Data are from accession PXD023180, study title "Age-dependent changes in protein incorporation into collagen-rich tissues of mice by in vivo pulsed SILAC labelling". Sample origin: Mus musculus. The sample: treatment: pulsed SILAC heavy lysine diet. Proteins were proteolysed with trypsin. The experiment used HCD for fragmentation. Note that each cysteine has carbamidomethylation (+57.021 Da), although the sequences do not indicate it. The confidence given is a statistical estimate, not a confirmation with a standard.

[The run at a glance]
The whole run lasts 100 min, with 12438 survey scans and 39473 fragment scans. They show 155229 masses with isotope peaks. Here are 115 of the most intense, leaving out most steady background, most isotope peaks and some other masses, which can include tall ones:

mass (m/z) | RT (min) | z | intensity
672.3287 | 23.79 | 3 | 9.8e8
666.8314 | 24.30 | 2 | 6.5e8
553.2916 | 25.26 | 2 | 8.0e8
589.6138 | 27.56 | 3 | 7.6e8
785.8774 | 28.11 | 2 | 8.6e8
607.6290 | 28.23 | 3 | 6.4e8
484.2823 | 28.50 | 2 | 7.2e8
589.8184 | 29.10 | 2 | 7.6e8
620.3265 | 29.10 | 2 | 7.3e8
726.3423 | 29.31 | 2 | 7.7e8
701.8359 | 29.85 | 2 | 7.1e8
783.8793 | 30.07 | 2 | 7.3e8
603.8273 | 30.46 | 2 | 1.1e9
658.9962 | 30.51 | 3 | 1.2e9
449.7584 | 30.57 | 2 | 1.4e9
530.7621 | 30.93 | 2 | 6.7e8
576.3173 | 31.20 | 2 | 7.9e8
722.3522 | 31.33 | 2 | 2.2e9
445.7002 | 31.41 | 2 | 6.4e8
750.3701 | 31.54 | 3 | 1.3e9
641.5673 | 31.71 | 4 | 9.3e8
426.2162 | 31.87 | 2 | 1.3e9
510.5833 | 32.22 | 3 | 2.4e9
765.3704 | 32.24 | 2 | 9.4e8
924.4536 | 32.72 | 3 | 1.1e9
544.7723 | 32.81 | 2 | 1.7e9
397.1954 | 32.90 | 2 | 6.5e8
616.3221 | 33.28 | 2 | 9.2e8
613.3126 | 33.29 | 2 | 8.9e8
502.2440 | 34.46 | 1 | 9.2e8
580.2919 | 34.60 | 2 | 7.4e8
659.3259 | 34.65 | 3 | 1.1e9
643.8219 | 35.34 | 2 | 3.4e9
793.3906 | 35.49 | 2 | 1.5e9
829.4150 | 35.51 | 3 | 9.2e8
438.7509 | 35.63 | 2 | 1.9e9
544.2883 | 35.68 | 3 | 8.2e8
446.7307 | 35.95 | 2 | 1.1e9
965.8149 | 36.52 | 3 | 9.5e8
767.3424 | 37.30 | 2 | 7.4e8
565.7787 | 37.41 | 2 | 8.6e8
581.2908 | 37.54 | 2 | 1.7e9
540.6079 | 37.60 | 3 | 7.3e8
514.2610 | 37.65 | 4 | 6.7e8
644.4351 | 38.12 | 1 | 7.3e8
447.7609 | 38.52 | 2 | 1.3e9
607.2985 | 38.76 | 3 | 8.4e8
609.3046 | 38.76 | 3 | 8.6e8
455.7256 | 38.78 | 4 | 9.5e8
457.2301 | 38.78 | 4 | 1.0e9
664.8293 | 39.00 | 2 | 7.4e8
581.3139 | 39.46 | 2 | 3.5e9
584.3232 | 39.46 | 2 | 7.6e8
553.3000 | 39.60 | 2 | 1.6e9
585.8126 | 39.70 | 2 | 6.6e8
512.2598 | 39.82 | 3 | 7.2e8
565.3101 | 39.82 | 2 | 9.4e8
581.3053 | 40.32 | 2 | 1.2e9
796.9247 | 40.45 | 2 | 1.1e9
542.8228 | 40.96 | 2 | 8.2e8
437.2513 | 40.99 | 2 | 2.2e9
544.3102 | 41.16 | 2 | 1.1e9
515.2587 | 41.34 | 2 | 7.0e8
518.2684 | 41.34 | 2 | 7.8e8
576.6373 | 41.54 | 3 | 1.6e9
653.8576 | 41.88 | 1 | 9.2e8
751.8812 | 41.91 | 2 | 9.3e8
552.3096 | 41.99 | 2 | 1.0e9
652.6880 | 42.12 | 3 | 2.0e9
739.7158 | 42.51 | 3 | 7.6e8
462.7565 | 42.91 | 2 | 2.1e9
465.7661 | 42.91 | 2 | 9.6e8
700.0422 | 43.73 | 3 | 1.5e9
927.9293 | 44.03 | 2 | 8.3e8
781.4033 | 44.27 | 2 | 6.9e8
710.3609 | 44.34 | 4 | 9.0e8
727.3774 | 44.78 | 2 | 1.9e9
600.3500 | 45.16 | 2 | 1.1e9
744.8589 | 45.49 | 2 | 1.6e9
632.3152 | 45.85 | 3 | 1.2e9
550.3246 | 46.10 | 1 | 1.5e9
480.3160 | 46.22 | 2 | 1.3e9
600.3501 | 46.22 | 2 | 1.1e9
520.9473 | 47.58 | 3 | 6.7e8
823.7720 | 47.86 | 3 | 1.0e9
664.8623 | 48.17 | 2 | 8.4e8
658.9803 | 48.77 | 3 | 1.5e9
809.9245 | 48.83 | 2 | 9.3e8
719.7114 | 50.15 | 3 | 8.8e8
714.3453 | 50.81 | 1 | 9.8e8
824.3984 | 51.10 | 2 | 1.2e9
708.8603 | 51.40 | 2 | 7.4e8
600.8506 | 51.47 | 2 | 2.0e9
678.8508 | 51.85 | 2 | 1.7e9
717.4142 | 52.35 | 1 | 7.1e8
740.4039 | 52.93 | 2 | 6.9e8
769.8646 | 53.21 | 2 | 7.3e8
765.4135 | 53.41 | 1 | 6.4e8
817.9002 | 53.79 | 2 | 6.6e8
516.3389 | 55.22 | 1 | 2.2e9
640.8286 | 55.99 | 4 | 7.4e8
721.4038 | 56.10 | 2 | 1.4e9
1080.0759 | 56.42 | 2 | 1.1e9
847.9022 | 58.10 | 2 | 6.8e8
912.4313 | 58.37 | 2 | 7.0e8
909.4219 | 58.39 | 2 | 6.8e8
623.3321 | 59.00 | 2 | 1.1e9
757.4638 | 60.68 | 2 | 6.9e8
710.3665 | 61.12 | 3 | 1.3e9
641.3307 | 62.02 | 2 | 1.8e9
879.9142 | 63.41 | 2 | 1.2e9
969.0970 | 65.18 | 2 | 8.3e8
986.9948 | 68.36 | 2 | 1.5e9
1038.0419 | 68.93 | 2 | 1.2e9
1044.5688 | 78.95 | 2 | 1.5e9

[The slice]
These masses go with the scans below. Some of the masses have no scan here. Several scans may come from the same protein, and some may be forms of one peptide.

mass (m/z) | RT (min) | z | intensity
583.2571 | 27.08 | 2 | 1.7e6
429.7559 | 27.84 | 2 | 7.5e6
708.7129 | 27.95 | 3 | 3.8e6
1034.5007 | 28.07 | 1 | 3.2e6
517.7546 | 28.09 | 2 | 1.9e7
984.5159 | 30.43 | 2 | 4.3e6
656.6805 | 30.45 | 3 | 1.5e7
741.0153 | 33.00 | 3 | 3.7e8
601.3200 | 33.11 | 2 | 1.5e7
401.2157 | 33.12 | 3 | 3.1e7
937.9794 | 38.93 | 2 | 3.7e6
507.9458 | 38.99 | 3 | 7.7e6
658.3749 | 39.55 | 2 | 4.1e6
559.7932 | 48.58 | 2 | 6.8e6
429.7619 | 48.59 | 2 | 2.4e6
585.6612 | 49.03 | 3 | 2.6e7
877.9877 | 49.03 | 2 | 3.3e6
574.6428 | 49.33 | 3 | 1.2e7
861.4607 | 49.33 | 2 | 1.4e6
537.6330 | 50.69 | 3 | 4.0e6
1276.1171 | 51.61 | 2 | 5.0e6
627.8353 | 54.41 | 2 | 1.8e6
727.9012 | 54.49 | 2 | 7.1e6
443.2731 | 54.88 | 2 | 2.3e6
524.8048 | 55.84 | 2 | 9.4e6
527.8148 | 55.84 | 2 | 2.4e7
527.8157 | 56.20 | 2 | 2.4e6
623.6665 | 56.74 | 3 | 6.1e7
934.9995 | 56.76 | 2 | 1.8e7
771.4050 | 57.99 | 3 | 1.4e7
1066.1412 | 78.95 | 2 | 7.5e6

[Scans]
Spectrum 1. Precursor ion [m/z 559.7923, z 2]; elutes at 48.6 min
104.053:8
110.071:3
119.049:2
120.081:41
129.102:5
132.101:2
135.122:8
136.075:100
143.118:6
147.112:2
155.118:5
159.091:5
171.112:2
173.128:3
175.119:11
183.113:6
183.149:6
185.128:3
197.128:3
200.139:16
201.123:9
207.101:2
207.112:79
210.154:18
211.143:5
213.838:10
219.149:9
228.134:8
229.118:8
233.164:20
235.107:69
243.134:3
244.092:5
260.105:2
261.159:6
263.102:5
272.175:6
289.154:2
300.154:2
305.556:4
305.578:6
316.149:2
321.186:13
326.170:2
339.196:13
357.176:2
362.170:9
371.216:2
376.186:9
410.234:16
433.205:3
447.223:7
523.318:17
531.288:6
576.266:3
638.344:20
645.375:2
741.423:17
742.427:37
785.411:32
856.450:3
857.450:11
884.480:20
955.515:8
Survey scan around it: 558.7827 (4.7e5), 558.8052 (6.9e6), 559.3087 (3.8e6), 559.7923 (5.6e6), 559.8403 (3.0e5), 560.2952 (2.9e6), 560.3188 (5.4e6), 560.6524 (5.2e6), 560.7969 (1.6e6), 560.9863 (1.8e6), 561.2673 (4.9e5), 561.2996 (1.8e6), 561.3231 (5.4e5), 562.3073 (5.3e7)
Candidate: YAVFDLAEGK(+6)
Confidence: 99%
Fragment annotation:
* 210.154 = y2 +GK(+6)
* 339.196 = y3 +E
* 410.234 = y4 +A
* 523.318 = y5 +L
* 638.344 = y6 +D
* 785.411 = y7 +F
* 884.480 = y8 +V
* 955.515 = y9 +A
* 235.107 = b2 +YA
* 135.122 = y1-H2O
* 321.186 = y3-H2O
* 207.112 = a2
* 143.118 = internal AV-CO
* 171.112 = internal AV
* 185.128 = internal LA
* 201.123 = internal DL-CO
* 229.118 = internal DL
* 263.102 = internal FD
* 300.154 = internal DLA
* 362.170 = internal VFD
* 376.186 = internal FDL
* 433.205 = internal AVFD
* 447.223 = internal FDLA
* 120.081 = F immonium
* 136.075 = Y immonium

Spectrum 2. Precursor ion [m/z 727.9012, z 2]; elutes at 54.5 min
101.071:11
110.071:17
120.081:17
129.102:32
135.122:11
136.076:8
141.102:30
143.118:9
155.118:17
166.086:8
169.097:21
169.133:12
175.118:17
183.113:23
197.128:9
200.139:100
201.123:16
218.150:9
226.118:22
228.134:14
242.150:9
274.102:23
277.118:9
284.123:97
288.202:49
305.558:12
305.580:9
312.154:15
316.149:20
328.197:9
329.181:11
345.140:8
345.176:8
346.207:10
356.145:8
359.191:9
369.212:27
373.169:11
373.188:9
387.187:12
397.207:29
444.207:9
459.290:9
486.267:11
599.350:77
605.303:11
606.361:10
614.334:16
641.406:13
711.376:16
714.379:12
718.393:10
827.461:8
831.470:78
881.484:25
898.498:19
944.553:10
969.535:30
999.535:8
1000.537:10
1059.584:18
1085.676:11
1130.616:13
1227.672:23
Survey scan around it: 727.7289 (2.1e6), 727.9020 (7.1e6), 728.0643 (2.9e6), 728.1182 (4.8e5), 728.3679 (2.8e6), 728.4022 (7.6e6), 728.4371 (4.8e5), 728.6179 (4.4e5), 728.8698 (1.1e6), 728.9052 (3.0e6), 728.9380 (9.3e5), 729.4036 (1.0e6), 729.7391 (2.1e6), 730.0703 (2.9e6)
Candidate: ISDAVAALDPVDLR
Confidence: 90%
Fragment annotation:
* 175.118 = y1 +R
* 288.202 = y2 +L
* 599.350 = y5 +PVD
* 714.379 = y6 +D
* 827.461 = y7 +L
* 898.498 = y8 +A
* 969.535 = y9 +A
* 201.123 = b2 +IS
* 316.149 = b3 +D
* 387.187 = b4 +A
* 183.113 = b2-H2O
* 359.191 = a4
* 242.150 = internal AVA
* 274.102 = internal SDA
* 312.154 = internal DPV
* 373.169 = internal SDAV
* 397.207 = internal ALDP

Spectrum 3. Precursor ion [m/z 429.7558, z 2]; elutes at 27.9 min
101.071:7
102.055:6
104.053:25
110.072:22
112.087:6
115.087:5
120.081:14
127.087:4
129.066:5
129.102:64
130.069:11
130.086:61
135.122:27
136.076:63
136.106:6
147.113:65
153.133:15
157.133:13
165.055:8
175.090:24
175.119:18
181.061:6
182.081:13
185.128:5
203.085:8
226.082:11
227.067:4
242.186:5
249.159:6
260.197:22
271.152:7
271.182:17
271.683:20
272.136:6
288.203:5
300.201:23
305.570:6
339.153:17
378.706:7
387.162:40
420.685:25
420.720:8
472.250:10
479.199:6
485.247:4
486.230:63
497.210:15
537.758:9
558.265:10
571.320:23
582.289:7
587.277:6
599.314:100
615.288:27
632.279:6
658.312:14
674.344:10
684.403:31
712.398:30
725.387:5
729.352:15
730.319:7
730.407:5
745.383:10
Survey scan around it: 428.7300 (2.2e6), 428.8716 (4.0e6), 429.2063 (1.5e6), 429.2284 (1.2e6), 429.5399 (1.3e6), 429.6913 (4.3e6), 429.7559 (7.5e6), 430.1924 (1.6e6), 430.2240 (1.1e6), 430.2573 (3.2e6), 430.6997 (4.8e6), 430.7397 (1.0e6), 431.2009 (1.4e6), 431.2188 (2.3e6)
Candidate: RDDVLLK
Confidence: 98%
Fragment annotation:
* 147.113 = y1 +K
* 260.197 = y2 +L
* 272.136 = b2 +RD
* 387.162 = b3 +D
* 486.230 = b4 +V
* 599.314 = b5 +L
* 712.398 = b6 +L
* 129.102 = y1-H2O
* 130.086 = y1-NH3
* 242.186 = y2-H2O
* 582.289 = b5-NH3
* 571.320 = a5
* 684.403 = a6
* 112.087 = R-NH3 immonium

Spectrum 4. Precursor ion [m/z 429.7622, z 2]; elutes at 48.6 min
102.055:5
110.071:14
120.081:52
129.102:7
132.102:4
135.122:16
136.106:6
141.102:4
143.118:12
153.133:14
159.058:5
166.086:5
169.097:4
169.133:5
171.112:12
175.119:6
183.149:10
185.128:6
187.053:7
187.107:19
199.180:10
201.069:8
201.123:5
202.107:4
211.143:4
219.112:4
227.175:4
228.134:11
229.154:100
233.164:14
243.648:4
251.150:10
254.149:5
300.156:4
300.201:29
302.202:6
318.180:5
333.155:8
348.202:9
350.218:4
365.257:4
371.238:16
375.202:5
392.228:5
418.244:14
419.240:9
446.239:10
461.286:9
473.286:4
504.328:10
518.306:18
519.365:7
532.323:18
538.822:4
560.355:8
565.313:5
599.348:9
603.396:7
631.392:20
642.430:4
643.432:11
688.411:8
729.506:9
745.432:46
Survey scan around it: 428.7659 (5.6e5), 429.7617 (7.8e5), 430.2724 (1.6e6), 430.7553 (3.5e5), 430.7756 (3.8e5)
Candidate: IGGIFAFK(+6)
Confidence: 99%
Fragment annotation:
* 153.133 = y1 +K(+6)
* 300.201 = y2 +F
* 371.238 = y3 +A
* 518.306 = y4 +F
* 631.392 = y5 +I
* 688.411 = y6 +G
* 745.432 = y7 +G
* 171.112 = b2 +IG
* 228.134 = b3 +G
* 135.122 = y1-H2O
* 136.106 = y1-NH3
* 143.118 = a2
* 318.180 = internal GIF
* 375.202 = internal GGIF
* 120.081 = F immonium

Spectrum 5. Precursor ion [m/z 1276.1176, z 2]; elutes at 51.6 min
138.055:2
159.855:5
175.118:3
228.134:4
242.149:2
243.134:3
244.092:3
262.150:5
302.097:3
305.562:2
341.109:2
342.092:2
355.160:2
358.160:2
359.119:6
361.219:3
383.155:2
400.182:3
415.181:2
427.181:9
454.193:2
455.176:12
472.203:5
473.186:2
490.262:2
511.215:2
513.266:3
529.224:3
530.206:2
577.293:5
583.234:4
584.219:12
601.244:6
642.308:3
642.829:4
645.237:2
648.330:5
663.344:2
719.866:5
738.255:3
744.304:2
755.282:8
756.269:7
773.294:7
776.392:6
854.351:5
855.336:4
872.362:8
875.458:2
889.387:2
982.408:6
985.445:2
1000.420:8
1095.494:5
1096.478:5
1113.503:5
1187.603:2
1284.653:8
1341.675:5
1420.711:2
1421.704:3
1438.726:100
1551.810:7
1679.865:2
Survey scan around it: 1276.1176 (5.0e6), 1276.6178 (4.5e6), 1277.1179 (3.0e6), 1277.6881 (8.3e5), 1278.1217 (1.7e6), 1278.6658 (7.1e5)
Candidate: QDDLEGDVQIPGPPTNVQASEVSR
Confidence: 99%
Fragment annotation:
* 175.118 = y1 +R
* 262.150 = y2 +S
* 361.219 = y3 +V
* 490.262 = y4 +E
* 577.293 = y5 +S
* 648.330 = y6 +A
* 776.392 = y7 +Q
* 875.458 = y8 +V
* 1187.603 = y11 +PTN
* 1284.653 = y12 +P
* 642.829 = y12++
* 1341.675 = y13 +G
* 1438.726 = y14 +P
* 719.866 = y14++
* 1551.810 = y15 +I
* 1679.865 = y16 +Q
* 244.092 = b2 +QD
* 359.119 = b3 +D
* 472.203 = b4 +L
* 601.244 = b5 +E
* 773.294 = b7 +GD
* 872.362 = b8 +V
* 1000.420 = b9 +Q
* 1113.503 = b10 +I
* 1420.711 = y14-H2O
* 1421.704 = y14-NH3
* 341.109 = b3-H2O
* 342.092 = b3-NH3
* 454.193 = b4-H2O
* 455.176 = b4-NH3
* 583.234 = b5-H2O
* 584.219 = b5-NH3
* 755.282 = b7-H2O
* 756.269 = b7-NH3
* 854.351 = b8-H2O
* 855.336 = b8-NH3
* 982.408 = b9-H2O
* 1095.494 = b10-H2O
* 1096.478 = b10-NH3
* 228.134 = internal VQ
* 242.149 = internal QI
* 243.134 = internal LE
* 302.097 = internal EGD
* 358.160 = internal DLE
* 400.182 = internal GDVQ
* 415.181 = internal DLEG
* 473.186 = internal DDLE

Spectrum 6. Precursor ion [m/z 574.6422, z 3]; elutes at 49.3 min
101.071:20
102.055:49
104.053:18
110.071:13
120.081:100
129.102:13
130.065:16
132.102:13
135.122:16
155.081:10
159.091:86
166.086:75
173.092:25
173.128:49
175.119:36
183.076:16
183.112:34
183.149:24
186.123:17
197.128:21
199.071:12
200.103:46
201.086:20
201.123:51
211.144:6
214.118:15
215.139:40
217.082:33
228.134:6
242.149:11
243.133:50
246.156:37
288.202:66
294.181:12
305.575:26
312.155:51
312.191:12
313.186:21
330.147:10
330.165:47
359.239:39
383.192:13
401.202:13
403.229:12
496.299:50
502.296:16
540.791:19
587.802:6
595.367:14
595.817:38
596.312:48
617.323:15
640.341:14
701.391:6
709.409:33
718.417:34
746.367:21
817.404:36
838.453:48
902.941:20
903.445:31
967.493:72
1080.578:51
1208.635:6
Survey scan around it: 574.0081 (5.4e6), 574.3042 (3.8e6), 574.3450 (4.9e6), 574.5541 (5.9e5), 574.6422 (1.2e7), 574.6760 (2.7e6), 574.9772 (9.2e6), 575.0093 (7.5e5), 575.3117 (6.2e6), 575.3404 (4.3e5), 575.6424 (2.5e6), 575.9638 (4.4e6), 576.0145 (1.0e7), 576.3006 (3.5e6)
Candidate: LSELAQLEENVHLAR
Confidence: 99%
Fragment annotation:
* 175.119 = y1 +R
* 246.156 = y2 +A
* 359.239 = y3 +L
* 496.299 = y4 +H
* 595.367 = y5 +V
* 709.409 = y6 +N
* 838.453 = y7 +E
* 967.493 = y8 +E
* 1080.578 = y9 +L
* 540.791 = y9++
* 1208.635 = y10 +Q
* 640.341 = y11++ +A
* 201.123 = b2 +LS
* 330.165 = b3 +E
* 595.817 = y10-H2O++
* 596.312 = y10-NH3++
* 183.112 = b2-H2O
* 312.155 = b3-H2O
* 173.128 = a2
* 313.186 = internal LAQ
* 401.202 = internal SELA
* 101.071 = Q immonium
* 102.055 = E immonium
* 110.071 = H immonium

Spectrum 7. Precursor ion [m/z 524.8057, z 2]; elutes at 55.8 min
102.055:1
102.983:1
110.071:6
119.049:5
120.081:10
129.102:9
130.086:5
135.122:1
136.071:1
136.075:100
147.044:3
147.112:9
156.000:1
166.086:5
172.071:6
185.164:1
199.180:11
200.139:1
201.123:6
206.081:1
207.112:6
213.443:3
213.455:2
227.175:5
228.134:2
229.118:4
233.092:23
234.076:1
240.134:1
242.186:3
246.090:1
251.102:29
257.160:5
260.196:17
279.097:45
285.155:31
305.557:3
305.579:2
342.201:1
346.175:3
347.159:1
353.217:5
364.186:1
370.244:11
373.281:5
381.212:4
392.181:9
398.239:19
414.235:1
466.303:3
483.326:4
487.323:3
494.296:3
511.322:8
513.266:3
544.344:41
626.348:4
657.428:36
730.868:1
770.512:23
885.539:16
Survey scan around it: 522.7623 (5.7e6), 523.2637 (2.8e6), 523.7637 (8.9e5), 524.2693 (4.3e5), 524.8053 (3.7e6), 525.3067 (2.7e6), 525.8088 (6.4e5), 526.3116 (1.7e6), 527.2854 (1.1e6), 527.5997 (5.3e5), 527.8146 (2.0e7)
Candidate: YDIIGNILK
Confidence: 99%
Fragment annotation:
* 147.112 = y1 +K
* 260.196 = y2 +L
* 373.281 = y3 +I
* 487.323 = y4 +N
* 544.344 = y5 +G
* 657.428 = y6 +I
* 770.512 = y7 +I
* 885.539 = y8 +D
* 279.097 = b2 +YD
* 392.181 = b3 +I
* 129.102 = y1-H2O
* 130.086 = y1-NH3
* 242.186 = y2-H2O
* 251.102 = a2
* 364.186 = a3
* 172.071 = internal GN
* 199.180 = internal II-CO
* 200.139 = internal NI-CO
* 201.123 = internal DI-CO
* 227.175 = internal II
* 228.134 = internal NI
* 229.118 = internal DI
* 285.155 = internal IGN
* 342.201 = internal DII
* 398.239 = internal IIGN
* 136.075 = Y immonium

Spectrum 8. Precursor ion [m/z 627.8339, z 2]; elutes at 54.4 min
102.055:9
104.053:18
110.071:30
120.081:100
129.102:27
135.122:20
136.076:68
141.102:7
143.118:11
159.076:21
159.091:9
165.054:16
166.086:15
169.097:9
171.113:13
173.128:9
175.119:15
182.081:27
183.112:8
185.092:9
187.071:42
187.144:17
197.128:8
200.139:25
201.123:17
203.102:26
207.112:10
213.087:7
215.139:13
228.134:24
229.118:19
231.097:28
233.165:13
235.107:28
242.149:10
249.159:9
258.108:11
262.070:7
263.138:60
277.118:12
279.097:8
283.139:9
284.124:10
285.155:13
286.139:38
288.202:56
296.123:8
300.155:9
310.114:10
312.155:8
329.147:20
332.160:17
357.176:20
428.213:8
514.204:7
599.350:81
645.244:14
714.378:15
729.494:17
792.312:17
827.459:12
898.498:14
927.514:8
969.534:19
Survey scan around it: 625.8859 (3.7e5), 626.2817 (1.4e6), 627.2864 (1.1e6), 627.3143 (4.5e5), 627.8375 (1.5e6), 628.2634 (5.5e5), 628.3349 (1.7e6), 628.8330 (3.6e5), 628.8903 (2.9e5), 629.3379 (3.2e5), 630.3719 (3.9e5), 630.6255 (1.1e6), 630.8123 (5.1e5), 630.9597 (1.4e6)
Against scan 2, this peptide measures about 200.13 Da lighter. The peaks in common include that scan's y1, y2, y5, y6, y7, y8 and y9.
Candidate: DAVAALDPVDLR
Confidence: 90%
Fragment annotation:
* 175.119 = y1 +R
* 288.202 = y2 +L
* 599.350 = y5 +PVD
* 714.378 = y6 +D
* 827.459 = y7 +L
* 898.498 = y8 +A
* 969.534 = y9 +A
* 187.071 = b2 +DA
* 286.139 = b3 +V
* 357.176 = b4 +A
* 428.213 = b5 +A
* 159.076 = a2
* 242.149 = internal AVA
* 300.155 = internal ALD
* 312.155 = internal DPV

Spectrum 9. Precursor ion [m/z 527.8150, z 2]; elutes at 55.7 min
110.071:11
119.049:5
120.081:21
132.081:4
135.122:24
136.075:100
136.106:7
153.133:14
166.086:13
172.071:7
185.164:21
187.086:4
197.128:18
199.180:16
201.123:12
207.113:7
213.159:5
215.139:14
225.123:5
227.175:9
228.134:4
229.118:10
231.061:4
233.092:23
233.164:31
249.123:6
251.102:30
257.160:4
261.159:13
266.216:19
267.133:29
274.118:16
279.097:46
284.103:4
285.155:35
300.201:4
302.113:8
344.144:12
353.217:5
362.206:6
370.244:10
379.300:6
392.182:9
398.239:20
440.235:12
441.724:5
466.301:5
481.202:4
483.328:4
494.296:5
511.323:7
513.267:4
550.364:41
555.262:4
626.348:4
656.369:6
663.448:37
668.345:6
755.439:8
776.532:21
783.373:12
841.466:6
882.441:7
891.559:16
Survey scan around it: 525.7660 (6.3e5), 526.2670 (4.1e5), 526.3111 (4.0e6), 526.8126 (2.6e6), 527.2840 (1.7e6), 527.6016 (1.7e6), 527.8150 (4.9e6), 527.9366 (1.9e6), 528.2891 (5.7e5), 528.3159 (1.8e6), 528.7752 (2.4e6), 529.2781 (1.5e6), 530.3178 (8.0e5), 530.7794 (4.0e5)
Against scan 7, the neutral mass is about 6.02 Da heavier. The peaks in common include that scan's b2 and b3. Moved by the same mass: scan 7's y1 to 153.133, y2 to 266.216, y3 to 379.300, y5 to 550.364, y6 to 663.448.
Candidate: YDIIGNILK(+6)
Confidence: 99%
Fragment annotation:
* 153.133 = y1 +K(+6)
* 266.216 = y2 +L
* 379.300 = y3 +I
* 550.364 = y5 +GN
* 663.448 = y6 +I
* 776.532 = y7 +I
* 891.559 = y8 +D
* 279.097 = b2 +YD
* 392.182 = b3 +I
* 135.122 = y1-H2O
* 136.106 = y1-NH3
* 251.102 = a2
* 285.155 = internal IGN
* 398.239 = internal IIGN
* 136.075 = Y immonium

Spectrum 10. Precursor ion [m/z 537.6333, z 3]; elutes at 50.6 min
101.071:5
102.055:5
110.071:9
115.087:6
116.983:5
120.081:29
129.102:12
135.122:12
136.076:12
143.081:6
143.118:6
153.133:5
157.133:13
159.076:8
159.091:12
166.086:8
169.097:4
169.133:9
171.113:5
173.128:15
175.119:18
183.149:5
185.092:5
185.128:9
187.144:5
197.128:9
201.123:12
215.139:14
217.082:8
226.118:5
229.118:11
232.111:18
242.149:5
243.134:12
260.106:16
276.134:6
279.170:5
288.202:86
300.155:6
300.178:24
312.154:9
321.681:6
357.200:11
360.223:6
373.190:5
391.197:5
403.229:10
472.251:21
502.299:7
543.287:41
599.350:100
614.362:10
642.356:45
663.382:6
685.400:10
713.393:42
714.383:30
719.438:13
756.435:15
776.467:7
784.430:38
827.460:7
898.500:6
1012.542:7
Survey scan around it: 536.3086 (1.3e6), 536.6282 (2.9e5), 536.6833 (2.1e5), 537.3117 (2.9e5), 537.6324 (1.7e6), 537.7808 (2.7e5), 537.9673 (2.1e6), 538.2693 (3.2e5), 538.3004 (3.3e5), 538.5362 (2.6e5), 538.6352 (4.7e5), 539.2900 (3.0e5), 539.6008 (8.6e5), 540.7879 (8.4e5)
Against scan 2, this peptide measures about 156.09 Da heavier. Recurring here: that scan's y1, y2, y5, y6, y7 and y8. Moved by the same mass: that scan's b3 to 472.251 (b4 here), b4 to 543.287 (b5 here).
Candidate: RISDAVAALDPVDLR
Confidence: 99%
Fragment annotation:
* 175.119 = y1 +R
* 288.202 = y2 +L
* 403.229 = y3 +D
* 502.299 = y4 +V
* 599.350 = y5 +P
* 300.178 = y5++
* 714.383 = y6 +D
* 827.460 = y7 +L
* 898.500 = y8 +A
* 472.251 = b4
* 543.287 = b5 +A
* 642.356 = b6 +V
* 321.681 = b6++
* 713.393 = b7 +A
* 357.200 = b7++
* 784.430 = b8 +A
* 1012.542 = b10 +LD
* 614.362 = a6
* 685.400 = a7
* 756.435 = a8
* 115.087 = internal AA-CO
* 143.081 = internal AA
* 143.118 = internal AV-CO
* 157.133 = internal AL-CO
* 169.133 = internal PV-CO
* 171.113 = internal AV
* 173.128 = internal IS-CO
* 185.128 = internal AL
* 197.128 = internal PV
* 201.123 = internal IS
* 229.118 = internal LD
* 242.149 = internal AVA
* 300.155 = internal ALD
* 312.154 = internal DPV

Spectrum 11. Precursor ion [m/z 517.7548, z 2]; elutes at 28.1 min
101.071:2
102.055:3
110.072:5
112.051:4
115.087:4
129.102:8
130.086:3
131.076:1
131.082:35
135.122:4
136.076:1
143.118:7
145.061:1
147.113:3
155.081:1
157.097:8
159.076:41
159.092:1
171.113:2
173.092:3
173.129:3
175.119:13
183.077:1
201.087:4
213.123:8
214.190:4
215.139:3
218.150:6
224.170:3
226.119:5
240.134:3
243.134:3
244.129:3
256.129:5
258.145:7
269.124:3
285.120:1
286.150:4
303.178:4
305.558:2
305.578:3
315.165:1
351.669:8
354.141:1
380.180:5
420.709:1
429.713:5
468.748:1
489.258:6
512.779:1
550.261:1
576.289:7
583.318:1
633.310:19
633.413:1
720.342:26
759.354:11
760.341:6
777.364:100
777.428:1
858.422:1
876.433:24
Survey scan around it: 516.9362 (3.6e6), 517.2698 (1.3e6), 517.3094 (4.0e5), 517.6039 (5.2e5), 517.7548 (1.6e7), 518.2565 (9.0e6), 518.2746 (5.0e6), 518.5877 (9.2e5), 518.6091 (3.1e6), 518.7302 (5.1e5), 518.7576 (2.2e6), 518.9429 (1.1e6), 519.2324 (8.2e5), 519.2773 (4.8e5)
Candidate: SAVGSGSWQR
Confidence: 99%
Fragment annotation:
* 175.119 = y1 +R
* 303.178 = y2 +Q
* 489.258 = y3 +W
* 576.289 = y4 +S
* 633.310 = y5 +G
* 720.342 = y6 +S
* 777.364 = y7 +G
* 876.433 = y8 +V
* 159.076 = b2 +SA
* 258.145 = b3 +V
* 315.165 = b4 +G
* 286.150 = y2-NH3
* 351.669 = y6-H2O++
* 759.354 = y7-H2O
* 760.341 = y7-NH3
* 380.180 = y7-H2O++
* 858.422 = y8-H2O
* 429.713 = y8-H2O++
* 240.134 = b3-H2O
* 131.082 = a2
* 129.102 = internal VG-CO
* 143.118 = internal AV-CO
* 145.061 = internal GS
* 157.097 = internal VG
* 171.113 = internal AV
* 226.119 = internal VGS-H2O
* 244.129 = internal VGS
* 101.071 = Q immonium
* 159.092 = W immonium

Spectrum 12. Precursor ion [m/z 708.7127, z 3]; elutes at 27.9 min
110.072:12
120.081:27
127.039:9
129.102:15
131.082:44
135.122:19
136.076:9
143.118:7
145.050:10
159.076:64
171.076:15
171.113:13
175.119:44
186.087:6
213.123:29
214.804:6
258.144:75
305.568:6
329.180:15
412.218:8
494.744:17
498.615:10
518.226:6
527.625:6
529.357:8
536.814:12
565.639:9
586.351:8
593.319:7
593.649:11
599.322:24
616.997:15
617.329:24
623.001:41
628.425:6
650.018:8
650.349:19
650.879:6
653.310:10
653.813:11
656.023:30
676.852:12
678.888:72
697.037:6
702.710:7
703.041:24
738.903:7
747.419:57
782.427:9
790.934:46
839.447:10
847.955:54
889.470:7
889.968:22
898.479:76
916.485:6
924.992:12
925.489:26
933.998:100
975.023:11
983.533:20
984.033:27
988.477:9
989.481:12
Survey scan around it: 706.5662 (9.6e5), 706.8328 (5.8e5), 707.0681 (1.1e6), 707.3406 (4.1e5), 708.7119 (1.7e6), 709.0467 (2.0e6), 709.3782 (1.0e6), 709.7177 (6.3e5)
Candidate: SAVATNSHGQVSTNAAVVVRR
Confidence: 99%
Fragment annotation:
* 175.119 = y1 +R
* 529.357 = y4 +VVR
* 628.425 = y5 +V
* 536.814 = y10++
* 586.351 = y11++ +V
* 678.888 = y13++ +GQ
* 747.419 = y14++ +H
* 790.934 = y15++ +S
* 847.955 = y16++ +N
* 898.479 = y17++ +T
* 933.998 = y18++ +A
* 623.001 = y18+++
* 983.533 = y19++ +V
* 656.023 = y19+++
* 159.076 = b2 +SA
* 258.144 = b3 +V
* 329.180 = b4 +A
* 738.903 = y14-NH3++
* 782.427 = y15-NH3++
* 839.447 = y16-NH3++
* 889.470 = y17-H2O++
* 889.968 = y17-NH3++
* 924.992 = y18-H2O++
* 925.489 = y18-NH3++
* 975.023 = y19-NH3++
* 412.218 = b5-H2O
* 131.082 = a2
* 702.710 = precursor-H2O+++
* 703.041 = precursor-NH3+++
* 143.118 = internal AV-CO
* 171.113 = internal AV
* 186.087 = internal GQ
* 110.072 = H immonium
* 984.033 = y19++ iso1

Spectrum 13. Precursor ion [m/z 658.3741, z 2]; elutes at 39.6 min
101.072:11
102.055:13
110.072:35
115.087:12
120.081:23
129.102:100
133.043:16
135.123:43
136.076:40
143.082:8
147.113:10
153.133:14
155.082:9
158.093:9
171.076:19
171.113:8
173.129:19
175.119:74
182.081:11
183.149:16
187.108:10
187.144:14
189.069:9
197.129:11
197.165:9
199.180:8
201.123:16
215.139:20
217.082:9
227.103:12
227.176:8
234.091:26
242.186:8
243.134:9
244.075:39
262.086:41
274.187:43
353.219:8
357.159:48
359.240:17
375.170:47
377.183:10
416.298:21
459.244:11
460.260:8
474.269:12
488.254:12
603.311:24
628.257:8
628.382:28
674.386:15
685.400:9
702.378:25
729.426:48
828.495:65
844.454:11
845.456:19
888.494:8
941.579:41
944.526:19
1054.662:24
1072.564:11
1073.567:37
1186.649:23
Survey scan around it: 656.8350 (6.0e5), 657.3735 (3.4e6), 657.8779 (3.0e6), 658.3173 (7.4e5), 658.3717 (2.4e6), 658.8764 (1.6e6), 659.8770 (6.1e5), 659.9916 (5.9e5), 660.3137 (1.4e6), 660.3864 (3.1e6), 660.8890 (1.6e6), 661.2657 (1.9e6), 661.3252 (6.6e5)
Candidate: CTLLVTPDLKR
Confidence: 99%
Fragment annotation:
* 175.119 = y1 +R
* 416.298 = y3 +LK
* 628.382 = y5 +PD
* 729.426 = y6 +T
* 828.495 = y7 +V
* 941.579 = y8 +L
* 1054.662 = y9 +L
* 262.086 = b2 +CT
* 375.170 = b3 +L
* 488.254 = b4 +L
* 158.093 = y1-NH3
* 244.075 = b2-H2O
* 357.159 = b3-H2O
* 133.043 = a1
* 234.091 = a2
* 460.260 = a4

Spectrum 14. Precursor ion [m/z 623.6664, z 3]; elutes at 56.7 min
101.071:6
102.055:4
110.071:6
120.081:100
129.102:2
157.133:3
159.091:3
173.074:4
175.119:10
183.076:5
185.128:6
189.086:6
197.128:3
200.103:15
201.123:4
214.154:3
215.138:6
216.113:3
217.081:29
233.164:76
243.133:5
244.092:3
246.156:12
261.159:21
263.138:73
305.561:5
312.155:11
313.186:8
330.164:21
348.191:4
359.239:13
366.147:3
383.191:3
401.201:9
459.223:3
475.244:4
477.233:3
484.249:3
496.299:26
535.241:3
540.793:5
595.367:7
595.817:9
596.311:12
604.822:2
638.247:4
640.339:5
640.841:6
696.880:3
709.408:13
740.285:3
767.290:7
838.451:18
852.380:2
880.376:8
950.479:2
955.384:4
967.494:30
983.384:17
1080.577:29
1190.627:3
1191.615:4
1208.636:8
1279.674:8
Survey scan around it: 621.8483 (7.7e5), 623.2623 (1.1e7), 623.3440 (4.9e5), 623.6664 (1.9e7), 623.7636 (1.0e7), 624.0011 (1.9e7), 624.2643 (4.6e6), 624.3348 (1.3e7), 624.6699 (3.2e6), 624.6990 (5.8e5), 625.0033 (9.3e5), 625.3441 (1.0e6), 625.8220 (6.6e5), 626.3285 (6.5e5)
Compared with scan 6, this peptide measures about 147.07 Da heavier. Shared peaks include that scan's y5, y6, y7, y8, y9, y9++, y10 and y11++. Shifted by that mass: that scan's b2 to 348.191 (b3 here), b3 to 477.233 (b4 here).
Candidate: FLSELAQLEENVHLAR
Confidence: 99%
Fragment annotation:
* 175.119 = y1 +R
* 246.156 = y2 +A
* 359.239 = y3 +L
* 496.299 = y4 +H
* 595.367 = y5 +V
* 709.408 = y6 +N
* 838.451 = y7 +E
* 967.494 = y8 +E
* 484.249 = y8++
* 1080.577 = y9 +L
* 540.793 = y9++
* 1208.636 = y10 +Q
* 604.822 = y10++
* 1279.674 = y11 +A
* 640.339 = y11++
* 696.880 = y12++ +L
* 261.159 = b2 +FL
* 348.191 = b3 +S
* 477.233 = b4 +E
* 475.244 = y8-H2O++
* 1190.627 = y10-H2O
* 1191.615 = y10-NH3
* 595.817 = y10-H2O++
* 596.311 = y10-NH3++
* 459.223 = b4-H2O
* 233.164 = a2
* 157.133 = internal LA-CO
* 185.128 = internal LA
* 189.086 = internal SE-CO
* 200.103 = internal AQ
* 201.123 = internal LS
* 215.138 = internal EL-CO
* 217.081 = internal SE
* 243.133 = internal EL
* 244.092 = internal EN
* 312.155 = internal LSE-H2O
* 313.186 = internal LAQ
* 330.164 = internal LSE
* 401.201 = internal SELA
* 101.071 = Q immonium
* 102.055 = E immonium
* 110.071 = H immonium
* 120.081 = F immonium
* 640.841 = y11++ iso1

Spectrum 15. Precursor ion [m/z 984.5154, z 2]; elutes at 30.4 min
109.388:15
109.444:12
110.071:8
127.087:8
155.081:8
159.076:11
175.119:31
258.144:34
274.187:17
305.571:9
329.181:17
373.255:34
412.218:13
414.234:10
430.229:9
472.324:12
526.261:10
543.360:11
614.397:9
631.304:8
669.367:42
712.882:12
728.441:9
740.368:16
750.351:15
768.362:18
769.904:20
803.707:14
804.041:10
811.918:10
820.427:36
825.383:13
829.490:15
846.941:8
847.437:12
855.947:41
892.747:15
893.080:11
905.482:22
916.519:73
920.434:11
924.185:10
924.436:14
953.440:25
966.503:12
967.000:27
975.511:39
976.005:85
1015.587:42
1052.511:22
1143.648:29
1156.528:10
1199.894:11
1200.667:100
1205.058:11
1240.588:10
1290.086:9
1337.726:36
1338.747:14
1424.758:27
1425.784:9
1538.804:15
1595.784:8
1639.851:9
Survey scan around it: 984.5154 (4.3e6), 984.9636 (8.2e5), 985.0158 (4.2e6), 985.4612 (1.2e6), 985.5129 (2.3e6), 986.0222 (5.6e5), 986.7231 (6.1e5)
Relative to scan 12, this peptide measures about 156.10 Da lighter. The peaks in common include that scan's b2, b3, b4 and y1. Shifted by that mass, divided by the ion's charge: that scan's y4 to 373.255 (y3 here), y5 to 472.324 (y4 here), y14++ to 669.367 (y13++ here), y15++ to 712.882 (y14++ here), y16++ to 769.904 (y15++ here).
Candidate: SAVATNSHGQVSTNAAVVVR
Confidence: 99%
Fragment annotation:
* 175.119 = y1 +R
* 274.187 = y2 +V
* 373.255 = y3 +V
* 472.324 = y4 +V
* 543.360 = y5 +A
* 614.397 = y6 +A
* 728.441 = y7 +N
* 829.490 = y8 +T
* 916.519 = y9 +S
* 1015.587 = y10 +V
* 1143.648 = y11 +Q
* 1200.667 = y12 +G
* 1337.726 = y13 +H
* 669.367 = y13++
* 1424.758 = y14 +S
* 712.882 = y14++
* 1538.804 = y15 +N
* 769.904 = y15++
* 1639.851 = y16 +T
* 820.427 = y16++
* 855.947 = y17++ +A
* 905.482 = y18++ +V
* 159.076 = b2 +SA
* 258.144 = b3 +V
* 329.181 = b4 +A
* 430.229 = b5 +T
* 631.304 = b7 +NS
* 768.362 = b8 +H
* 825.383 = b9 +G
* 953.440 = b10 +Q
* 1052.511 = b11 +V
* 1240.588 = b13 +ST
* 1595.784 = b17
* 811.918 = y16-NH3++
* 846.941 = y17-H2O++
* 847.437 = y17-NH3++
* 412.218 = b5-H2O
* 526.261 = b6-H2O
* 750.351 = b8-H2O
* 740.368 = a8
* 975.511 = precursor-H2O++
* 976.005 = precursor-NH3++
* 110.071 = H immonium

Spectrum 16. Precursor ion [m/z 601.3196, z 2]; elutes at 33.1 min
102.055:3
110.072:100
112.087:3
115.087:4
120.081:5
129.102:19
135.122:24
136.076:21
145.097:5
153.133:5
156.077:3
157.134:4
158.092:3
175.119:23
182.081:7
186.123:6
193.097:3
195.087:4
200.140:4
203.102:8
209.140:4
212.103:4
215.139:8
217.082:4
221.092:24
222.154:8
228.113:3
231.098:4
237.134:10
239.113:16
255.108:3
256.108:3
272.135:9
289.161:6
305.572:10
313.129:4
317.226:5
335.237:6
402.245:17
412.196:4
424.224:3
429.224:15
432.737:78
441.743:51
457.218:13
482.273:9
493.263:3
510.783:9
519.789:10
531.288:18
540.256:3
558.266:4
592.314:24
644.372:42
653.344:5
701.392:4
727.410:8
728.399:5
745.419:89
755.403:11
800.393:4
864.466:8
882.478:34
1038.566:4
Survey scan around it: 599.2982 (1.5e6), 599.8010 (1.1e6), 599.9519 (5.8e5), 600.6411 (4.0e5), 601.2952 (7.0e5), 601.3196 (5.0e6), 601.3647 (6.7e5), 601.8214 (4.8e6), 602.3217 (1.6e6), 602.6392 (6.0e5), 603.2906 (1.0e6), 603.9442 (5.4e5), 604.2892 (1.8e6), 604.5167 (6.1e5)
Candidate: YGVHTLEINR
Confidence: 99%
Fragment annotation:
* 175.119 = y1 +R
* 289.161 = y2 +N
* 402.245 = y3 +I
* 531.288 = y4 +E
* 644.372 = y5 +L
* 745.419 = y6 +T
* 882.478 = y7 +H
* 441.743 = y7++
* 1038.566 = y9 +GV
* 519.789 = y9++
* 221.092 = b2 +YG
* 457.218 = b4 +VH
* 558.266 = b5 +T
* 800.393 = b7 +LE
* 158.092 = y1-NH3
* 272.135 = y2-NH3
* 727.410 = y6-H2O
* 728.399 = y6-NH3
* 864.466 = y7-H2O
* 432.737 = y7-H2O++
* 482.273 = y8-H2O++
* 510.783 = y9-H2O++
* 540.256 = b5-H2O
* 653.344 = b6-H2O
* 193.097 = a2
* 429.224 = a4
* 592.314 = precursor-H2O++
* 209.140 = internal VH-CO
* 215.139 = internal TL
* 237.134 = internal VH
* 239.113 = internal HT
* 102.055 = E immonium
* 110.072 = H immonium
* 112.087 = R-NH3 immonium
* 136.076 = Y immonium

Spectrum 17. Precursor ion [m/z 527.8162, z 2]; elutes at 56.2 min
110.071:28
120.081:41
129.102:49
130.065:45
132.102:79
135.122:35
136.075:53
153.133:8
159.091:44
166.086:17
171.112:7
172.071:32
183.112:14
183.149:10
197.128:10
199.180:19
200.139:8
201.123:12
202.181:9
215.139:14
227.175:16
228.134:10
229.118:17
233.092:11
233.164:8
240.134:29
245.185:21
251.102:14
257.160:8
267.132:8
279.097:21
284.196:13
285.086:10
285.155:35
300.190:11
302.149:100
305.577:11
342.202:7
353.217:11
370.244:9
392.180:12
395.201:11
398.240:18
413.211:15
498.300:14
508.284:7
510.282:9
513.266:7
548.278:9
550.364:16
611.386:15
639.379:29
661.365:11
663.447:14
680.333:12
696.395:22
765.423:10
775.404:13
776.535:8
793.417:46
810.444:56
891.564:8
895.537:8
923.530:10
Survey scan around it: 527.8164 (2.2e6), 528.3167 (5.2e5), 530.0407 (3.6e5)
Same precursor as scan 9 and at about the same time. Shared peaks include that scan's b2, b3, y1, y5, y6, y7 and y8.
Candidate: YDIIGNILK(+6)
Confidence: 80%
Could also be: anything else (confidence 20%)
Fragment annotation:
* 153.133 = y1 +K(+6)
* 550.364 = y5
* 663.447 = y6 +I
* 776.535 = y7 +I
* 891.564 = y8 +D
* 279.097 = b2 +YD
* 392.180 = b3 +I
* 135.122 = y1-H2O
* 251.102 = a2
* 136.075 = Y immonium

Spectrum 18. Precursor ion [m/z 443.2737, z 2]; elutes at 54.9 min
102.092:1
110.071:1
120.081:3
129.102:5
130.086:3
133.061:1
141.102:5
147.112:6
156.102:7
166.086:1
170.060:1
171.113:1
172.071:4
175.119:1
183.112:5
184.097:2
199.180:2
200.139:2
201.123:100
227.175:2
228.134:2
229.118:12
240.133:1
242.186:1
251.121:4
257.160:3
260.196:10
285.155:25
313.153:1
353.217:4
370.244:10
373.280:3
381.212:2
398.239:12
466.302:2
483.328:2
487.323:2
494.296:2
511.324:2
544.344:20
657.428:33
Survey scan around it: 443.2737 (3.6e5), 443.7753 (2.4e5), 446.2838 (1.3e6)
Against scan 7, the neutral mass is about 163.06 Da lighter. The peaks in common include scan 7's y1, y2, y3, y4, y5 and y6. Shifted by that mass: that scan's b3 to 229.118 (b2 here).
Candidate: DIIGNILK
Confidence: 99%
Fragment annotation:
* 147.112 = y1 +K
* 260.196 = y2 +L
* 373.280 = y3 +I
* 487.323 = y4 +N
* 544.344 = y5 +G
* 657.428 = y6 +I
* 229.118 = b2 +DI
* 129.102 = y1-H2O
* 130.086 = y1-NH3
* 242.186 = y2-H2O
* 381.212 = b4-H2O
* 201.123 = a2
* 171.113 = internal IG
* 172.071 = internal GN
* 199.180 = internal II-CO
* 200.139 = internal NI-CO
* 227.175 = internal II
* 228.134 = internal NI
* 285.155 = internal IGN
* 398.239 = internal IIGN

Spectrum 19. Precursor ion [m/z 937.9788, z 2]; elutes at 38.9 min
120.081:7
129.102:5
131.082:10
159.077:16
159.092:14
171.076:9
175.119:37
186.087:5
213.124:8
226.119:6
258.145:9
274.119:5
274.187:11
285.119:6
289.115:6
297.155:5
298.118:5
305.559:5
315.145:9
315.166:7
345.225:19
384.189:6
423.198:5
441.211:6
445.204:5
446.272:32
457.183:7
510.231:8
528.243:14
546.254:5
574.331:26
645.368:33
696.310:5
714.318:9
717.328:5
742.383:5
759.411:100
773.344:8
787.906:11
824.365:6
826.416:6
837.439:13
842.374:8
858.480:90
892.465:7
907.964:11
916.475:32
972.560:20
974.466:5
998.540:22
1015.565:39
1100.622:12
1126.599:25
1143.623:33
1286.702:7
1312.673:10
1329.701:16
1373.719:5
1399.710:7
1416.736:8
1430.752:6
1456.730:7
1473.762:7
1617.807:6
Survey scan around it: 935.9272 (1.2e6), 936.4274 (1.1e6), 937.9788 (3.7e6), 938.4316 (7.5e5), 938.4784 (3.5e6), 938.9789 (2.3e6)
Relative to scan 11, the neutral mass is about 840.45 Da heavier. Recurring here: that scan's b2, b3, b4 and y1. Moved by the same mass: that scan's y2 to 1143.623 (y10 here), y3 to 1329.701 (y11 here), y4 to 1416.736 (y12 here), y5 to 1473.762 (y13 here), y7 to 1617.807 (y15 here).
Candidate: SAVGSGSWQR(cit)VNAQTAVR
Confidence: 90%
Fragment annotation:
* 175.119 = y1 +R
* 274.187 = y2 +V
* 345.225 = y3 +A
* 446.272 = y4 +T
* 574.331 = y5 +Q
* 645.368 = y6 +A
* 759.411 = y7 +N
* 858.480 = y8 +V
* 1015.565 = y9 +R(cit)
* 1143.623 = y10 +Q
* 1329.701 = y11 +W
* 1416.736 = y12 +S
* 1473.762 = y13 +G
* 1617.807 = y15 +GS
* 159.077 = b2 +SA
* 258.145 = b3 +V
* 315.166 = b4 +G
* 546.254 = b7 +SGS
* 742.383 = y7-NH3
* 998.540 = y9-NH3
* 1126.599 = y10-NH3
* 1312.673 = y11-NH3
* 1399.710 = y12-NH3
* 1456.730 = y13-NH3
* 297.155 = b4-H2O
* 384.189 = b5-H2O
* 441.211 = b6-H2O
* 528.243 = b7-H2O
* 714.318 = b8-H2O
* 842.374 = b9-H2O
* 131.082 = a2
* 186.087 = internal NA
* 274.119 = internal SW
* 289.115 = internal GSGS
* 315.145 = internal WQ
* 159.092 = W immonium

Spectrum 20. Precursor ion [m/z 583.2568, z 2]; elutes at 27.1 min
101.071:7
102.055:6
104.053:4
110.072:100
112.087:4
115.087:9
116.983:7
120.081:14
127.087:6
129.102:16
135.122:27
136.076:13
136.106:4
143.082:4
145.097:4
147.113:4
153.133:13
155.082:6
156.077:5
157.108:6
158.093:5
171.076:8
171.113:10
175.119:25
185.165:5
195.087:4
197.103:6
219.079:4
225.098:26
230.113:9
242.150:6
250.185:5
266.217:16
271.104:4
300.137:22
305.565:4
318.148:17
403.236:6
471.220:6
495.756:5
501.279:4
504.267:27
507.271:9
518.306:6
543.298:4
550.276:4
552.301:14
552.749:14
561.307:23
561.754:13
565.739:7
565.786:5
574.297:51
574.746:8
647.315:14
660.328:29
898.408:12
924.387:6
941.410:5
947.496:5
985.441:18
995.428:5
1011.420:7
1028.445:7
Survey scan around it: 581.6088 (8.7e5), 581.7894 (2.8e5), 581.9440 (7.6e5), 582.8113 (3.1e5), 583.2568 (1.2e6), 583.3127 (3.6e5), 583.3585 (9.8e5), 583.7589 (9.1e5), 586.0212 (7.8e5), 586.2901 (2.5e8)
Candidate: HSFEDR(cit)MSR
Confidence: 55%
Could also be: anything else (confidence 45%)
Fragment annotation:
* 175.119 = y1 +R
* 550.276 = y4 +R(cit)MS
* 941.410 = y7 +FED
* 1028.445 = y8 +S
* 225.098 = b2 +HS
* 157.108 = y1-H2O
* 158.093 = y1-NH3
* 924.387 = y7-NH3
* 1011.420 = y8-NH3
* 197.103 = a2
* 574.746 = precursor-NH3++
* 102.055 = E immonium
* 104.053 = M immonium
* 110.072 = H immonium
* 112.087 = R-NH3 immonium
* 120.081 = F immonium

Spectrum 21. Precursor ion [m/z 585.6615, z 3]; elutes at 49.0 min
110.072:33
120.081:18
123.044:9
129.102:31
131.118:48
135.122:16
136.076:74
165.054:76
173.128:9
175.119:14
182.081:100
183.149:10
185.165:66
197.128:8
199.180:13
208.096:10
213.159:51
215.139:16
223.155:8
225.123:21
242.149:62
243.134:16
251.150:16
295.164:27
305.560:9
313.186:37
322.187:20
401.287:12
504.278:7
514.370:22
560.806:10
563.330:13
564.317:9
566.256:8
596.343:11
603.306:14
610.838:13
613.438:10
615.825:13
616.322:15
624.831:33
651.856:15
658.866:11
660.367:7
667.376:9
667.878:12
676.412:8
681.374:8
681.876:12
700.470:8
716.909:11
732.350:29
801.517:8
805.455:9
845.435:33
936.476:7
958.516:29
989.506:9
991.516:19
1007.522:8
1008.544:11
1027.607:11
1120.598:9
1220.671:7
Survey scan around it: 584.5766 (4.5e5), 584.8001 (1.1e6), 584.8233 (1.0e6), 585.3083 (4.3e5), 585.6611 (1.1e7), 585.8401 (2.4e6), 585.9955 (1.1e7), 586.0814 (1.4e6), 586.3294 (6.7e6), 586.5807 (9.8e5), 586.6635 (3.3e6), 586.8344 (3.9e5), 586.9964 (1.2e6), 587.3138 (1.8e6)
Candidate: LQAIHLEGEKEIVIY
Confidence: 99%
Fragment annotation:
* 182.081 = y1 +Y
* 295.164 = y2 +I
* 242.149 = b2 +LQ
* 313.186 = b3 +A
* 563.330 = b5 +IH
* 676.412 = b6 +L
* 805.455 = b7 +E
* 991.516 = b9 +GE
* 624.831 = b11++ +KE
* 681.374 = b12++ +I
* 225.123 = b2-NH3
* 615.825 = b11-H2O++
* 616.322 = b11-NH3++
* 322.187 = internal AIH
* 110.072 = H immonium
* 136.076 = Y immonium
* 681.876 = b12++ iso1

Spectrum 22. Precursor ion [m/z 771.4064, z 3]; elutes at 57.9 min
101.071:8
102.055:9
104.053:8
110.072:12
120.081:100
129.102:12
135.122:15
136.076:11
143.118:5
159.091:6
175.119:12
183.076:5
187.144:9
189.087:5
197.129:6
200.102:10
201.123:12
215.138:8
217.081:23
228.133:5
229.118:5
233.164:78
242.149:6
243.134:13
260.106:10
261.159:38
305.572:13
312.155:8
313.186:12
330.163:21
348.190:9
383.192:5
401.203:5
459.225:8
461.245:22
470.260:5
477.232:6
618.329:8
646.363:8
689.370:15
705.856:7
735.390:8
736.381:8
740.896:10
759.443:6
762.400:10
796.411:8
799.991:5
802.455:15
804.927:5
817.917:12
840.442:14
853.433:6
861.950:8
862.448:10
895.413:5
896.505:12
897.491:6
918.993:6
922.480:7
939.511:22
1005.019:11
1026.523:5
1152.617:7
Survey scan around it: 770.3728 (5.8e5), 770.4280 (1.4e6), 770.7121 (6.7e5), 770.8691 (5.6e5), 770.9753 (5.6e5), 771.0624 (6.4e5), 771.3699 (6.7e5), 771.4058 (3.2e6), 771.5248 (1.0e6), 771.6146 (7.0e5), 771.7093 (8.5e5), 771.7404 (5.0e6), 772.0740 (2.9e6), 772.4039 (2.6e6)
Against scan 14, this peptide measures about 443.22 Da heavier. The peaks in common include scan 14's b2, b3, b4 and y1. Moved by the same mass, divided by the ion's charge: scan 14's y2 to 689.370 (y6 here), y3 to 802.455 (y7 here), y4 to 939.511 (y8 here), y6 to 1152.617 (y10 here), y8++ to 705.856 (y12++ here).
Candidate: FLSELAQLEENVHLAR(cit)SQAR
Confidence: 90%
Fragment annotation:
* 175.119 = y1 +R
* 461.245 = y4 +SQA
* 618.329 = y5 +R(cit)
* 689.370 = y6 +A
* 802.455 = y7 +L
* 939.511 = y8 +H
* 470.260 = y8++
* 1152.617 = y10 +NV
* 705.856 = y12++ +EE
* 762.400 = y13++ +L
* 861.950 = y15++ +AQ
* 1026.523 = y18++ +SEL
* 261.159 = b2 +FL
* 348.190 = b3 +S
* 477.232 = b4 +E
* 922.480 = y8-NH3
* 817.917 = y14-NH3++
* 853.433 = y15-NH3++
* 459.225 = b4-H2O
* 233.164 = a2
* 189.087 = internal SE-CO
* 200.102 = internal AQ
* 201.123 = internal LS
* 215.138 = internal EL-CO
* 217.081 = internal SE
* 242.149 = internal QL
* 243.134 = internal EL
* 312.155 = internal LSE-H2O
* 313.186 = internal LAQ
* 330.163 = internal LSE
* 401.203 = internal SELA
* 101.071 = Q immonium
* 102.055 = E immonium
* 110.072 = H immonium
* 120.081 = F immonium
* 862.448 = y15++ iso1

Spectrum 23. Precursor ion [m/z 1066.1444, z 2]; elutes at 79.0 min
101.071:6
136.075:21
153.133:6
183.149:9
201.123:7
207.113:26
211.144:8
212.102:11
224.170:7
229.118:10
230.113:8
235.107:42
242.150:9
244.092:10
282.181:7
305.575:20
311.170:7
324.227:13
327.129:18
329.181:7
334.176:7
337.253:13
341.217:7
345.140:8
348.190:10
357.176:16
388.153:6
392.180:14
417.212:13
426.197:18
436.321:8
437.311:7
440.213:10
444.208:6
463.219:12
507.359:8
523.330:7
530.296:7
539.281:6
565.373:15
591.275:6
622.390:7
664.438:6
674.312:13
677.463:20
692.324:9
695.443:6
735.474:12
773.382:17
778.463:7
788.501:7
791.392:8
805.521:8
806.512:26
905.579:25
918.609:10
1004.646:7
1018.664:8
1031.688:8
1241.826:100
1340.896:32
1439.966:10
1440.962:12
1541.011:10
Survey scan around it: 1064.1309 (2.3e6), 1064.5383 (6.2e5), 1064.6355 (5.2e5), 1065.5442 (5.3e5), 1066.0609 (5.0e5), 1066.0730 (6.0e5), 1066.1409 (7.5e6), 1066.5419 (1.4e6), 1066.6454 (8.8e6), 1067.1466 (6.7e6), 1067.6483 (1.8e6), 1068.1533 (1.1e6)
Candidate: AYLDQTVVPILLQGLAVLAK(+6)
Confidence: 99%
Fragment annotation:
* 153.133 = y1 +K(+6)
* 224.170 = y2 +A
* 337.253 = y3 +L
* 436.321 = y4 +V
* 507.359 = y5 +A
* 677.463 = y7 +GL
* 805.521 = y8 +Q
* 918.609 = y9 +L
* 1031.688 = y10 +L
* 1241.826 = y12 +PI
* 1340.896 = y13 +V
* 1439.966 = y14 +V
* 1541.011 = y15 +T
* 235.107 = b2 +AY
* 348.190 = b3 +L
* 463.219 = b4 +D
* 591.275 = b5 +Q
* 692.324 = b6 +T
* 791.392 = b7 +V
* 788.501 = y8-NH3
* 674.312 = b6-H2O
* 773.382 = b7-H2O
* 207.113 = a2
* 183.149 = internal PI-CO
* 201.123 = internal TV
* 211.144 = internal PI
* 212.102 = internal QT-H2O
* 229.118 = internal LD
* 230.113 = internal QT
* 242.150 = internal LQ
* 244.092 = internal DQ
* 311.170 = internal QTV-H2O
* 324.227 = internal PIL
* 327.129 = internal DQT-H2O
* 329.181 = internal QTV
* 341.217 = internal GLAV
* 345.140 = internal DQT
* 357.176 = internal LDQ
* 392.180 = internal YLD
* 437.311 = internal PILL
* 444.208 = internal DQTV
* 565.373 = internal PILLQ
* 622.390 = internal PILLQG
* 101.071 = Q immonium
* 136.075 = Y immonium
* 1440.962 = y14 iso1

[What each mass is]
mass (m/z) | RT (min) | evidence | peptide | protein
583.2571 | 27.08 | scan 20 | HSFEDR(cit)MSR (uncertain) | Myom2, if the peptide is right
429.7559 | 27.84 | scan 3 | RDDVLLK | Myom2
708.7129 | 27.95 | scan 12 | SAVATNSHGQVSTNAAVVVRR | Myom2
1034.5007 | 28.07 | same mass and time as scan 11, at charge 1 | SAVGSGSWQR | Myom2
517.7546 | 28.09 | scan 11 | SAVGSGSWQR | Myom2
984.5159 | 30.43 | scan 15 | SAVATNSHGQVSTNAAVVVR | Myom2
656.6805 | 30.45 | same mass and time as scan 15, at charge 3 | SAVATNSHGQVSTNAAVVVR | Myom2
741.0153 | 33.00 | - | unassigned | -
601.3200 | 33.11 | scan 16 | YGVHTLEINR | Myom2
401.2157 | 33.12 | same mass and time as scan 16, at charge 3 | YGVHTLEINR | Myom2
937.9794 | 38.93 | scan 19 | SAVGSGSWQR(cit)VNAQTAVR | Myom2
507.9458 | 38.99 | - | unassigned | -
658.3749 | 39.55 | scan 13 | CTLLVTPDLKR | Myom2
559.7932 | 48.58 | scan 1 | YAVFDLAEGK(+6) | Myom2
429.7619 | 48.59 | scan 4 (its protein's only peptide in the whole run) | IGGIFAFK(+6) | Scp2 (rests on one peptide)
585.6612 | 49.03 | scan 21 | LQAIHLEGEKEIVIY | Myom2
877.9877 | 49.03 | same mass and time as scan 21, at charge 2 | LQAIHLEGEKEIVIY | Myom2
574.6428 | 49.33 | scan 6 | LSELAQLEENVHLAR | Myom2
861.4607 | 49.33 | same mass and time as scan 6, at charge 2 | LSELAQLEENVHLAR | Myom2
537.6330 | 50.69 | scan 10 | RISDAVAALDPVDLR | Myom2
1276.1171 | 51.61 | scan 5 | QDDLEGDVQIPGPPTNVQASEVSR | Myom2
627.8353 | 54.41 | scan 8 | DAVAALDPVDLR | Myom2
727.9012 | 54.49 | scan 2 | ISDAVAALDPVDLR | Myom2
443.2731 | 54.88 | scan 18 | DIIGNILK | Ngp
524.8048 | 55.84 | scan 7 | YDIIGNILK | Ngp
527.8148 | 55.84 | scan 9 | YDIIGNILK(+6) | Ngp
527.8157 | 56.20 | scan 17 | YDIIGNILK(+6) (uncertain) | Ngp, if the peptide is right
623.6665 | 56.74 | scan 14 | FLSELAQLEENVHLAR | Myom2
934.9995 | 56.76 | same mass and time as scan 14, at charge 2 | FLSELAQLEENVHLAR | Myom2
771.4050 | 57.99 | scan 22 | FLSELAQLEENVHLAR(cit)SQAR | Myom2
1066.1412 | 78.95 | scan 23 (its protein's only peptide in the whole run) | AYLDQTVVPILLQGLAVLAK(+6) | Dpy30 (rests on one peptide)

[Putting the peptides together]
- Scans 1, 2, 3, 5, 6, 8, 10, 11, 12, 13, 14, 15, 16, 19, 21 and 22: 16 peptides of Myomesin 2 (Myom2, Q14BI5). These scans cover residues 104-123, 209-218, 228-248, 299-309, 318-324, 470-484, 486-524, 549-566 and 570-579 of its 1463 residues. Scan 20 may belong here too.
- Scans 7, 9 and 18: 2 peptides of Neutrophilic granule protein (Ngp, O08692). These scans cover residues 157-165 of its 167 residues. Scan 17 may belong here too.